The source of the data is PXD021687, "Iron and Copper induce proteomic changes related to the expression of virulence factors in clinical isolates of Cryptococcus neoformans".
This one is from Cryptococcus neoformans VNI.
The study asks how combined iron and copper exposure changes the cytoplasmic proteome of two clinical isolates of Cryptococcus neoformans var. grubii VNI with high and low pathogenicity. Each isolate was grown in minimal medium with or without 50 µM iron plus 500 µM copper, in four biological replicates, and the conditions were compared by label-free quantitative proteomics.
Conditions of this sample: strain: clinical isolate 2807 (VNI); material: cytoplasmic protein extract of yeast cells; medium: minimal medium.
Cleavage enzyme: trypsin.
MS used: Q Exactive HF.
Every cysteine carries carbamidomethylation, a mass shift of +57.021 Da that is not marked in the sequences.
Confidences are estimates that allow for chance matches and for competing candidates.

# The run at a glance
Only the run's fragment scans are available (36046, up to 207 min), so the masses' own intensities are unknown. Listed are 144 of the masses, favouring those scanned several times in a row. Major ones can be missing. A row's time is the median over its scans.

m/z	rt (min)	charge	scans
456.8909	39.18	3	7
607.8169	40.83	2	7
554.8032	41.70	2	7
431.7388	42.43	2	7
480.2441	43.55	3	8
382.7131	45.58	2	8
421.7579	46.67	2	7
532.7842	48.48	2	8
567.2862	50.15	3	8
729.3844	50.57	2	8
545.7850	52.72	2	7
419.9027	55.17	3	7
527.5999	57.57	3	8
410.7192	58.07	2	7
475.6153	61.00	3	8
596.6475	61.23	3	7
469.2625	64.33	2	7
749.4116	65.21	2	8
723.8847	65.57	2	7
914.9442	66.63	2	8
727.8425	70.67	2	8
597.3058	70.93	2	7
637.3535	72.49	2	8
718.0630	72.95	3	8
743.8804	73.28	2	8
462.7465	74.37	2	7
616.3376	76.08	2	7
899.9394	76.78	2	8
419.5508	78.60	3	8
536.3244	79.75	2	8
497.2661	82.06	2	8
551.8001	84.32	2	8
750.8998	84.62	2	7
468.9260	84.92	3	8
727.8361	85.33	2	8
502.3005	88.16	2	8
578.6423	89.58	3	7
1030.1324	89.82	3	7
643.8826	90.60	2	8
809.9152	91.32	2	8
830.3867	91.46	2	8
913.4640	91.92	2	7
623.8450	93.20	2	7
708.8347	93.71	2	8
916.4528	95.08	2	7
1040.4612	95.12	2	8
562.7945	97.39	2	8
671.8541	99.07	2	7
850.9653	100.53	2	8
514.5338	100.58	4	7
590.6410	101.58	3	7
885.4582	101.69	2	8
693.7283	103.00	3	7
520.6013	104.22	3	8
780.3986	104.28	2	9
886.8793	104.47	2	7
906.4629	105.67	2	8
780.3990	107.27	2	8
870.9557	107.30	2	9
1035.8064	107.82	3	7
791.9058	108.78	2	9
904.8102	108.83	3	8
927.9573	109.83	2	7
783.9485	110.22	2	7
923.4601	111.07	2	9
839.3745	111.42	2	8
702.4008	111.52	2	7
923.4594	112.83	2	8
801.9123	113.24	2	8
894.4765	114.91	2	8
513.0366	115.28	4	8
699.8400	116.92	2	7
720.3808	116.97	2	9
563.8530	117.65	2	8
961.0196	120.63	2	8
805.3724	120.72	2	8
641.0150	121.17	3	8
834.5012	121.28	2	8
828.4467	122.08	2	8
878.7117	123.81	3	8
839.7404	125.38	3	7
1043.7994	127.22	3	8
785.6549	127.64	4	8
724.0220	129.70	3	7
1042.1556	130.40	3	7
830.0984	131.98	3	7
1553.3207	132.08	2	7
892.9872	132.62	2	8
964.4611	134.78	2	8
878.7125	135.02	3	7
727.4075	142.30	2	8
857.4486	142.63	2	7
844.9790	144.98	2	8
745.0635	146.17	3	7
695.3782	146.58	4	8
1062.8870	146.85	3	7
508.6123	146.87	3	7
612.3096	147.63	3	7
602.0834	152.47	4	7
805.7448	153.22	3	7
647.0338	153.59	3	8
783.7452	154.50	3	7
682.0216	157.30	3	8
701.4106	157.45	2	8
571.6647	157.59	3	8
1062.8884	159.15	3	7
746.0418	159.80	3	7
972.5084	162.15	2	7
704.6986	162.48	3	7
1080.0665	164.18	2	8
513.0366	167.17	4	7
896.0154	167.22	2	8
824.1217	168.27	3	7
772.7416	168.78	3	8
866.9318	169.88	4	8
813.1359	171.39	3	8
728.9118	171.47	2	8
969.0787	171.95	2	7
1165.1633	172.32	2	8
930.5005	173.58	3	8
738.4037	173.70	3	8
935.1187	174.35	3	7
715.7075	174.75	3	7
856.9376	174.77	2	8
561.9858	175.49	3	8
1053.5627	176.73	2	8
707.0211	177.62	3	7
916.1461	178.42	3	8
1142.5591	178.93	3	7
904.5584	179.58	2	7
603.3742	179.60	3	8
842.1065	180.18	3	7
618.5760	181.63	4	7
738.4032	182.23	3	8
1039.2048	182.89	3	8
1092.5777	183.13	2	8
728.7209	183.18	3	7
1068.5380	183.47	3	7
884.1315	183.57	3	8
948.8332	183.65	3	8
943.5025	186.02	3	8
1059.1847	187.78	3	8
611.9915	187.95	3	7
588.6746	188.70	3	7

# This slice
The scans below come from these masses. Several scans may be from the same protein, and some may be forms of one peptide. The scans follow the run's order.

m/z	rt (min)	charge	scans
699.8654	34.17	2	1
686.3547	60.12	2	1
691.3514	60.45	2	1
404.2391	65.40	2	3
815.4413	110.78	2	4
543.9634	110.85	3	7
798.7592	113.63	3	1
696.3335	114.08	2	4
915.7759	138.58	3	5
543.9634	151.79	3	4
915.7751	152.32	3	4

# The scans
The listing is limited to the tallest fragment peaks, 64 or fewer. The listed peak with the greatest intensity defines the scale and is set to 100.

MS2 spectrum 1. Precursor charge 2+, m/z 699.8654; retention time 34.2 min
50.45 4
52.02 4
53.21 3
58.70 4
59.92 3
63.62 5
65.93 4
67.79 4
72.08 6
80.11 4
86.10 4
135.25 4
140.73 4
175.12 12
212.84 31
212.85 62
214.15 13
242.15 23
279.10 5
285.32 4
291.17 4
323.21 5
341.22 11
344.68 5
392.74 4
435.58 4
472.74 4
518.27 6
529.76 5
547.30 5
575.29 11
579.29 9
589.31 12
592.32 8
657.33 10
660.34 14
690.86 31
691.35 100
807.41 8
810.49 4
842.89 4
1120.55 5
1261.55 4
Peak annotations: 175.12 -> y1+ +R; 518.27 -> y5+; 589.31 -> y6+ +A; 660.34 -> y7+ +A; 807.41 -> y8+ +F; 472.74 -> y9++ +H; 529.76 -> y10++ +N; 579.29 -> y11++ +V; 242.15 -> b2+ +QL; 341.22 -> b3+ +V; 592.32 -> b5+ +NH; 323.21 -> b3-H2O+; 575.29 -> b5-NH3+; 214.15 -> a2+; 690.86 -> prec-H2O++; 691.35 -> prec-NH3++; 72.08 -> immonium V; 86.10 -> immonium L/I
Proposed peptide: QLVNHFAASNAAR, confident, 99%
From: 6-phosphogluconolactonase (CNAG_01216, J9VKE5)

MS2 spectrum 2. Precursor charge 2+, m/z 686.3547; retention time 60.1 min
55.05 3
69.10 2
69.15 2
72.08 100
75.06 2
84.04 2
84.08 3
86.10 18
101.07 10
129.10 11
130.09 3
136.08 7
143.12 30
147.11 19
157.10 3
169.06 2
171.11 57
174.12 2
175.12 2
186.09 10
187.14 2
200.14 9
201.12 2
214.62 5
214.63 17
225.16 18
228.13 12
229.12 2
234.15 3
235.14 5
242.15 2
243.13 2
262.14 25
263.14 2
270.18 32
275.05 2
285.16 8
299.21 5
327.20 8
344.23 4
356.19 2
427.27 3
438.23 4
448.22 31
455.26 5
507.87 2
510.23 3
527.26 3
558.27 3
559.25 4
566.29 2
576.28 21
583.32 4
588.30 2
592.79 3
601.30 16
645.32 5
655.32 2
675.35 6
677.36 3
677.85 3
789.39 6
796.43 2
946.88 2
Peak annotations: 147.11 -> y1+ +K; 262.14 -> y2+ +D; 448.22 -> y3+ +W; 576.28 -> y4+ +Q; 675.35 -> y5+ +V; 789.39 -> y6+ +N; 601.30 -> y10++; 171.11 -> b2+ +GL; 270.18 -> b3+ +V; 327.20 -> b4+ +G; 455.26 -> b5+ +Q; 583.32 -> b6+ +Q; 796.43 -> b8+ +NV; 129.10 -> y1-H2O+; 130.09 -> y1-NH3+; 558.27 -> y4-H2O+; 559.25 -> y4-NH3+; 592.79 -> y10-NH3++; 438.23 -> b5-NH3+; 566.29 -> b6-NH3+; 143.12 -> a2+; 299.21 -> a4+; 427.27 -> a5+; 677.85 -> prec-NH3++; 157.10 -> internal VG; 186.09 -> internal GQ; 200.14 -> internal VQ-CO; 228.13 -> internal VQ; 285.16 -> internal VGQ; 72.08 -> immonium V; 84.04 -> immonium Q-NH3; 84.08 -> immonium K-NH3; 86.10 -> immonium L/I; 101.07 -> immonium Q
Proposed peptide: GLVGQQNVQWDK, confident, 99%
From: 6-phosphogluconolactonase (CNAG_01216, J9VKE5)

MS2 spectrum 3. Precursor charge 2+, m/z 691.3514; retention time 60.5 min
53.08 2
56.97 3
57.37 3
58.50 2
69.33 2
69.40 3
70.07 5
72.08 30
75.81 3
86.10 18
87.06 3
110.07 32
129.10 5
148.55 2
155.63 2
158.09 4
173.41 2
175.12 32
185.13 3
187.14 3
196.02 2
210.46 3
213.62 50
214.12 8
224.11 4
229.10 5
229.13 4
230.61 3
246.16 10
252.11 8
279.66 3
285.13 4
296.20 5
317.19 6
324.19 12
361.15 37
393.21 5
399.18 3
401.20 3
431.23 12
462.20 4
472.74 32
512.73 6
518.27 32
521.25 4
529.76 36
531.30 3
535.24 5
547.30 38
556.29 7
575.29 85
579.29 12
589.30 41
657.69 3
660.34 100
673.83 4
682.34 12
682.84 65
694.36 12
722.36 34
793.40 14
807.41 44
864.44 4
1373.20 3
Compared with scan 1, the neutral mass is about 17.03 Da lighter. Shared peaks include scan 1's y1+, y5+, y6+, y7+, y8+, y9++, y10++ and y11++. Shifted by that mass: scan 1's b3+ to 324.19, b5+ to 575.29.
Peak annotations: 175.12 -> y1+ +R; 246.16 -> y2+ +A; 317.19 -> y3+ +A; 431.23 -> y4+ +N; 518.27 -> y5+ +S; 589.30 -> y6+ +A; 660.34 -> y7+ +A; 807.41 -> y8+ +F; 472.74 -> y9++ +H; 529.76 -> y10++ +N; 579.29 -> y11++ +V; 324.19 -> b3+ +[Gln->pyro-Glu]-QLV; 575.29 -> b5+ +NH; 722.36 -> b6+ +F; 793.40 -> b7+ +A; 864.44 -> b8+ +A; 158.09 -> y1-NH3+; 229.13 -> y2-NH3+; 521.25 -> y10-NH3++; 296.20 -> a3+; 547.30 -> a5+; 694.36 -> a6+; 682.34 -> prec-H2O++; 682.84 -> prec-NH3++; 214.12 -> internal VN; 224.11 -> internal NH-CO; 252.11 -> internal NH; 285.13 -> internal HF; 399.18 -> internal NHF; 72.08 -> immonium V; 86.10 -> immonium L/I; 87.06 -> immonium N; 110.07 -> immonium H
Proposed peptide: [Gln->pyro-Glu]-QLVNHFAASNAAR, confident, 99%
From: 6-phosphogluconolactonase (CNAG_01216, J9VKE5)

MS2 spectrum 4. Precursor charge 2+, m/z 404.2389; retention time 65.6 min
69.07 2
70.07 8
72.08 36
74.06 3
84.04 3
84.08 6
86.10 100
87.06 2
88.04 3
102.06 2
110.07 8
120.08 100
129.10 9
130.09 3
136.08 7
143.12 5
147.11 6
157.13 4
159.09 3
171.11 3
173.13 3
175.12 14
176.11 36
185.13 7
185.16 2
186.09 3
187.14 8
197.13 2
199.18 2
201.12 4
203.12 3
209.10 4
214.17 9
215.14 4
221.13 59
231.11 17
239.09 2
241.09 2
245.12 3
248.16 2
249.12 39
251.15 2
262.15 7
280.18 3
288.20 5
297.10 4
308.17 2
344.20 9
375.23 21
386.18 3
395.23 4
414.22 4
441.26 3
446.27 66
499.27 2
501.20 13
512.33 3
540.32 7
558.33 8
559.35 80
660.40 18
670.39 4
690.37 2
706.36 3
Peak annotations: 175.12 -> y1+ +R; 262.15 -> y2+ +S; 375.23 -> y3+ +L; 446.27 -> y4+ +A; 559.35 -> y5+ +I; 280.18 -> y5++; 660.40 -> y6+ +T; 249.12 -> b2+ +FT; 245.12 -> y2-NH3+; 231.11 -> b2-H2O+; 344.20 -> b3-H2O+; 221.13 -> a2+; 395.23 -> prec-H2O++; 157.13 -> internal IA-CO; 173.13 -> internal LS-CO; 185.13 -> internal IA; 187.14 -> internal TI-CO; 197.13 -> internal TI-H2O; 201.12 -> internal LS; 215.14 -> internal TI; 74.06 -> immonium T; 86.10 -> immonium L/I; 120.08 -> immonium F
Proposed peptide: FTIALSR, confident, 99%
From: 6-phosphogluconolactonase (CNAG_01216, J9VKE5)

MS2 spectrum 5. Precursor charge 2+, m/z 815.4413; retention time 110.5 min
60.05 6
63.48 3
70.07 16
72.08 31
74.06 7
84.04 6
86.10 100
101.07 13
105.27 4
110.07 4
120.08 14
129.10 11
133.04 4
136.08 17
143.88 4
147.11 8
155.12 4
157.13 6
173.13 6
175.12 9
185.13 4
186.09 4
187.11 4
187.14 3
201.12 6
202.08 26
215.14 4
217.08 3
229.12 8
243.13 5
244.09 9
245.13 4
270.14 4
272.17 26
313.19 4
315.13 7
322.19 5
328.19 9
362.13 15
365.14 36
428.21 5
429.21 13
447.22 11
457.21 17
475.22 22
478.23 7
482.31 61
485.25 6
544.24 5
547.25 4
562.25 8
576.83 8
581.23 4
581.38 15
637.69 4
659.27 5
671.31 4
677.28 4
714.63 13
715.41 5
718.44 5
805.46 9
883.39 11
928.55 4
Peak annotations: 175.12 -> y1+ +R; 272.17 -> y2+ +P; 482.31 -> y4+ +PI; 581.38 -> y5+ +V; 718.44 -> y6+ +H; 805.46 -> y7+ +S; 576.83 -> y10++ +SFL; 202.08 -> b2+ +SN; 365.14 -> b3+ +Y; 478.23 -> b4+ +L; 547.25 -> b5-H2O+; 60.05 -> a1+; 173.13 -> internal LS-CO; 201.12 -> internal LS; 485.25 -> internal FLSH; 70.07 -> immonium P; 72.08 -> immonium V; 86.10 -> immonium L/I; 110.07 -> immonium H; 120.08 -> immonium F; 136.08 -> immonium Y
Proposed peptide: SNYLSFLSHVPIPR, confident, 99%
From: 6-phosphogluconolactonase (CNAG_01216, J9VKE5)

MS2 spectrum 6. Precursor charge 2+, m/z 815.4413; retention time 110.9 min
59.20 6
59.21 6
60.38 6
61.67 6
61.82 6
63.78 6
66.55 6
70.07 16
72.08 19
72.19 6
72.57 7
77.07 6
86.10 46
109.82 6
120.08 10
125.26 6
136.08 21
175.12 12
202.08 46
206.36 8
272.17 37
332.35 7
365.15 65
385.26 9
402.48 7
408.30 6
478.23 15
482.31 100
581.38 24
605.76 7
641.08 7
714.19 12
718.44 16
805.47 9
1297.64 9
The same precursor as scan 5 and at about the same time. The peaks in common include scan 5's b3+, b4+, y1+, y2+, y4+, y5+, y6+ and y7+.
Peak annotations: 175.12 -> y1+ +R; 272.17 -> y2+ +P; 385.26 -> y3+ +I; 482.31 -> y4+ +P; 581.38 -> y5+ +V; 718.44 -> y6+ +H; 805.47 -> y7+ +S; 202.08 -> b2+ +SN; 365.15 -> b3+ +Y; 478.23 -> b4+ +L; 70.07 -> immonium P; 72.08 -> immonium V; 86.10 -> immonium L/I; 120.08 -> immonium F; 136.08 -> immonium Y
Proposed peptide: SNYLSFLSHVPIPR, confident, 99%
From: 6-phosphogluconolactonase (CNAG_01216, J9VKE5)

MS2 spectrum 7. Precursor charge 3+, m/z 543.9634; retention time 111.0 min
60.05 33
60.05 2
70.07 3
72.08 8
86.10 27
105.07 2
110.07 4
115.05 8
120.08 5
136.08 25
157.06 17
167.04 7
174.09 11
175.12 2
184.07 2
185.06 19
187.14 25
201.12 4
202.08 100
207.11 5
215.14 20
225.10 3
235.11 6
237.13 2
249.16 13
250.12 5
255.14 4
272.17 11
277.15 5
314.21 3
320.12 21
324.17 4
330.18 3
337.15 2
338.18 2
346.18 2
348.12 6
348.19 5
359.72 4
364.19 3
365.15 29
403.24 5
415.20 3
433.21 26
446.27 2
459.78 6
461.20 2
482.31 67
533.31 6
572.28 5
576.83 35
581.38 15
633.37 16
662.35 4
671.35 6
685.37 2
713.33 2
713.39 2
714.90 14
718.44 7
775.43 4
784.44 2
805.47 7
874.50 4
Same neutral mass as scan 5, at another charge. Recurring here: that scan's b3+, y1+, y2+, y4+, y5+, y6+, y7+ and y10++.
Peak annotations: 175.12 -> y1+ +R; 272.17 -> y2+ +P; 482.31 -> y4+ +PI; 581.38 -> y5+ +V; 718.44 -> y6+ +H; 359.72 -> y6++; 805.47 -> y7+ +S; 403.24 -> y7++; 459.78 -> y8++ +L; 533.31 -> y9++ +F; 576.83 -> y10++ +S; 633.37 -> y11++ +L; 714.90 -> y12++ +Y; 202.08 -> b2+ +SN; 365.15 -> b3+ +Y; 255.14 -> y2-NH3+; 184.07 -> b2-H2O+; 185.06 -> b2-NH3+; 348.12 -> b3-NH3+; 461.20 -> b4-NH3+; 671.35 -> b12-NH3++; 60.05 -> a1+; 174.09 -> a2+; 337.15 -> a3+; 201.12 -> internal LS; 207.11 -> internal SF-CO; 225.10 -> internal SH; 235.11 -> internal SF; 237.13 -> internal HV; 249.16 -> internal YL-CO; 277.15 -> internal YL; 324.17 -> internal SHV; 330.18 -> internal LSF-H2O; 338.18 -> internal LSH; 346.18 -> internal YLS-H2O; 348.19 -> internal LSF; 364.19 -> internal YLS; 70.07 -> immonium P; 72.08 -> immonium V; 86.10 -> immonium L/I; 110.07 -> immonium H; 120.08 -> immonium F; 136.08 -> immonium Y
Proposed peptide: SNYLSFLSHVPIPR, confident, 99%
From: 6-phosphogluconolactonase (CNAG_01216, J9VKE5)

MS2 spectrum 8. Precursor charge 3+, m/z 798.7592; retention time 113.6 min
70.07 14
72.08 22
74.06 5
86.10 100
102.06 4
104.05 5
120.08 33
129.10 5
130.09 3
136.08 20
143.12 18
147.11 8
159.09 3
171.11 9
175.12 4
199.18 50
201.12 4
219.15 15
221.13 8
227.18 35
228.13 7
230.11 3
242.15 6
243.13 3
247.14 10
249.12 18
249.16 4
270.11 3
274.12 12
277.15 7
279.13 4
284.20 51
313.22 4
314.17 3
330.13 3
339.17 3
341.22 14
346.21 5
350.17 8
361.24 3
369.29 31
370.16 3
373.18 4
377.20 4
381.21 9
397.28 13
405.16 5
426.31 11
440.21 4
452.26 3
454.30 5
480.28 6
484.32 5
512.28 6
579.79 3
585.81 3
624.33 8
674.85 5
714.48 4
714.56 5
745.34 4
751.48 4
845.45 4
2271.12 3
Peak annotations: 147.11 -> y1+ +K; 74.06 -> y1++; 377.20 -> y3+ +TE; 512.28 -> y9++; 585.81 -> y10++ +F; 227.18 -> b2+ +LL; 284.20 -> b3+ +G; 397.28 -> b4+ +I; 454.30 -> b5+ +G; 129.10 -> y1-H2O+; 130.09 -> y1-NH3+; 199.18 -> a2+; 369.29 -> a4+; 426.31 -> a5+; 143.12 -> internal LG-CO; 171.11 -> internal LG; 201.12 -> internal SL; 228.13 -> internal GIG; 243.13 -> internal EI; 270.11 -> internal GPD; 341.22 -> internal LGIG; 70.07 -> immonium P; 86.10 -> immonium L/I; 102.06 -> immonium E; 120.08 -> immonium F
Proposed peptide: LLGIGPDGETASLFPGHEILTEK, fairly confident, 85%; anything else, doubtful, 15%
From: 6-phosphogluconolactonase (CNAG_01216, J9VKE5)

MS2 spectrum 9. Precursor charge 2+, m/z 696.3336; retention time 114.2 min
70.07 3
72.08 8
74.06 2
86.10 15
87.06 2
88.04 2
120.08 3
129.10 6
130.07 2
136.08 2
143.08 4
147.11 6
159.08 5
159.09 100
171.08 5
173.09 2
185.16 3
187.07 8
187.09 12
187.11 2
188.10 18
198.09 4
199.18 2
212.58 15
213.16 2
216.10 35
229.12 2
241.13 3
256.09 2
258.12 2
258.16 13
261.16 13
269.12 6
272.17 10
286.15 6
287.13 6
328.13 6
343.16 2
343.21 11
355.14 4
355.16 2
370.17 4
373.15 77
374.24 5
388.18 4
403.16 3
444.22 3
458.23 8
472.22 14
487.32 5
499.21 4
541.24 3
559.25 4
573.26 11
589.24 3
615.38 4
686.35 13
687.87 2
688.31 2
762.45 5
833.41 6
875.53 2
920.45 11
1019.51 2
Peak annotations: 272.17 -> y2+ +PR; 343.21 -> y3+ +A; 458.23 -> y4+ +D; 573.26 -> y5+ +D; 686.35 -> y6+ +I; 833.41 -> y7+ +F; 920.45 -> y8+ +S; 1019.51 -> y9+ +V; 187.07 -> b2+ +DA; 373.15 -> b3+ +W; 472.22 -> b4+ +V; 559.25 -> b5+ +S; 355.14 -> b3-H2O+; 541.24 -> b5-H2O+; 688.31 -> b6-H2O+; 88.04 -> a1+; 159.08 -> a2+; 444.22 -> a4+; 187.11 -> internal VS; 229.12 -> internal ID; 258.12 -> internal AW; 258.16 -> internal WV-CO; 286.15 -> internal WV; 70.07 -> immonium P; 72.08 -> immonium V; 86.10 -> immonium L/I; 120.08 -> immonium F; 159.09 -> immonium W
Proposed peptide: DAWVSFIDDAPR, confident, 99%
From: 6-phosphogluconolactonase (CNAG_01216, J9VKE5)

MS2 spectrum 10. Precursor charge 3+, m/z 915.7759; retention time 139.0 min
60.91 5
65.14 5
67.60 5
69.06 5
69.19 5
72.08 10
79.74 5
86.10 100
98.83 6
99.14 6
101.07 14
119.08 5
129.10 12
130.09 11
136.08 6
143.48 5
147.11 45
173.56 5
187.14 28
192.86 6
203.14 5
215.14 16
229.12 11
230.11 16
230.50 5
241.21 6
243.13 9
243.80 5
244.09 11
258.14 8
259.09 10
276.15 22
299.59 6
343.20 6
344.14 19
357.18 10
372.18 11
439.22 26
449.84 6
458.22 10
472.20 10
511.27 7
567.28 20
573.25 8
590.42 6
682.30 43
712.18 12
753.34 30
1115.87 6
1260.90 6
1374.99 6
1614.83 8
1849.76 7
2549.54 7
Peak annotations: 147.11 -> y1+ +K; 276.15 -> y2+ +E; 439.22 -> y3+ +Y; 567.28 -> y4+ +Q; 682.30 -> y5+ +D; 753.34 -> y6+ +A; 244.09 -> b2+ +DQ; 357.18 -> b3+ +I; 129.10 -> y1-H2O+; 130.09 -> y1-NH3+; 258.14 -> y2-H2O+; 187.14 -> internal TI-CO; 215.14 -> internal TI; 229.12 -> internal ID; 230.11 -> internal TQ; 243.13 -> internal LE; 259.09 -> internal EE; 343.20 -> internal ITQ; 344.14 -> internal LDD; 372.18 -> internal LEE; 458.22 -> internal DITQ; 472.20 -> internal QLDD; 86.10 -> immonium L/I; 101.07 -> immonium Q; 136.08 -> immonium Y
Proposed peptide: DQIHTIDITQLDDLEELADQYEK, fairly confident, 90%
From: 6-phosphogluconolactonase (CNAG_01216, J9VKE5)

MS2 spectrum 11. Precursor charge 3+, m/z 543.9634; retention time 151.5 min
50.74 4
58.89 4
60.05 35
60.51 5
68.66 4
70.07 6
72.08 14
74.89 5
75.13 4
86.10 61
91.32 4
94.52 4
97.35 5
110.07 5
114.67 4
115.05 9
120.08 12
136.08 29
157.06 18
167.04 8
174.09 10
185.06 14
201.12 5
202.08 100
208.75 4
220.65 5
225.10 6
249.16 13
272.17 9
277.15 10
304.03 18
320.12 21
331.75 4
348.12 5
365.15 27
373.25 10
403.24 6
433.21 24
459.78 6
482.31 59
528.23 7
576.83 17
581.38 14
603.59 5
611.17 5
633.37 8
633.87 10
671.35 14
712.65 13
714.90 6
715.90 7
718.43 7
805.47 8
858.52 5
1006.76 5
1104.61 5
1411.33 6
Same precursor as scan 7, but 40 min later. Shared peaks include that scan's y5+, y6+, y7+, y7++, y8++, y10++, y11++ and y12++.
Peak annotations: 272.17 -> y2+ +PR; 482.31 -> y4+ +PI; 581.38 -> y5+ +V; 718.43 -> y6+ +H; 805.47 -> y7+ +S; 403.24 -> y7++; 459.78 -> y8++ +L; 576.83 -> y10++ +SF; 633.37 -> y11++ +L; 714.90 -> y12++ +Y; 202.08 -> b2+ +SN; 365.15 -> b3+ +Y; 185.06 -> b2-NH3+; 348.12 -> b3-NH3+; 671.35 -> b12-NH3++; 60.05 -> a1+; 174.09 -> a2+; 201.12 -> internal LS; 225.10 -> internal SH; 249.16 -> internal YL-CO; 277.15 -> internal YL; 70.07 -> immonium P; 72.08 -> immonium V; 86.10 -> immonium L/I; 110.07 -> immonium H; 120.08 -> immonium F; 136.08 -> immonium Y; 633.87 -> y11++ iso1
Proposed peptide: SNYLSFLSHVPIPR, confident, 99%
From: 6-phosphogluconolactonase (CNAG_01216, J9VKE5)

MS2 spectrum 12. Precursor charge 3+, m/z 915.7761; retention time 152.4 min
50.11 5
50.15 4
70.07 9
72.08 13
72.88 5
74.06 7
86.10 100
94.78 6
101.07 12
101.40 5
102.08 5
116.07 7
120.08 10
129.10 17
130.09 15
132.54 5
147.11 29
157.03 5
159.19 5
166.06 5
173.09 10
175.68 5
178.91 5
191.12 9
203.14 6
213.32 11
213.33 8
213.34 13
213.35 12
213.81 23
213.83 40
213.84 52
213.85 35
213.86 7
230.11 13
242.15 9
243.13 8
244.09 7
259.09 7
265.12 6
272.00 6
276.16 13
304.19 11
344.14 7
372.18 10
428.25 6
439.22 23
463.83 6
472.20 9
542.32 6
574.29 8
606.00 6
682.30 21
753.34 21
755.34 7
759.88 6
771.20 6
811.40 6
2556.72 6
Same precursor as scan 10, but 13 min later. Recurring here: that scan's b2+, y1+, y2+, y3+, y5+ and y6+.
Peak annotations: 147.11 -> y1+ +K; 74.06 -> y1++; 276.16 -> y2+ +E; 439.22 -> y3+ +Y; 682.30 -> y5+ +DQ; 753.34 -> y6+ +A; 244.09 -> b2+ +DQ; 129.10 -> y1-H2O+; 130.09 -> y1-NH3+; 574.29 -> b10-H2O++; 344.14 -> internal LDD; 372.18 -> internal LEE; 472.20 -> internal QLDD; 86.10 -> immonium L/I; 101.07 -> immonium Q
Proposed peptide: DQIHTIDITQLDDLEELADQYEK, fairly confident, 90%
From: 6-phosphogluconolactonase (CNAG_01216, J9VKE5)

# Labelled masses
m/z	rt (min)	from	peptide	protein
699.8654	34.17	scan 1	QLVNHFAASNAAR	6-phosphogluconolactonase (J9VKE5)
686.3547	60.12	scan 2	GLVGQQNVQWDK	6-phosphogluconolactonase (J9VKE5)
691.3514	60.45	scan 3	[Gln->pyro-Glu]-QLVNHFAASNAAR	6-phosphogluconolactonase (J9VKE5)
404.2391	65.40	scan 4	FTIALSR	6-phosphogluconolactonase (J9VKE5)
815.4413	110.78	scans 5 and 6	SNYLSFLSHVPIPR	6-phosphogluconolactonase (J9VKE5)
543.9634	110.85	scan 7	SNYLSFLSHVPIPR	6-phosphogluconolactonase (J9VKE5)
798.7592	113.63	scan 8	LLGIGPDGETASLFPGHEILTEK	6-phosphogluconolactonase (J9VKE5)
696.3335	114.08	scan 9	DAWVSFIDDAPR	6-phosphogluconolactonase (J9VKE5)
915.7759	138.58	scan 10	DQIHTIDITQLDDLEELADQYEK	6-phosphogluconolactonase (J9VKE5)
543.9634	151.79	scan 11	SNYLSFLSHVPIPR	6-phosphogluconolactonase (J9VKE5)
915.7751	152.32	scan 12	DQIHTIDITQLDDLEELADQYEK	6-phosphogluconolactonase (J9VKE5)

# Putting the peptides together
- Scans 1, 2, 3, 4, 5, 6, 7, 8, 9, 10, 11 and 12: 7 peptides of 6-phosphogluconolactonase (CNAG_01216, J9VKE5). These scans cover residues 42-48, 57-68, 90-139 and 147-181 of its 294 residues.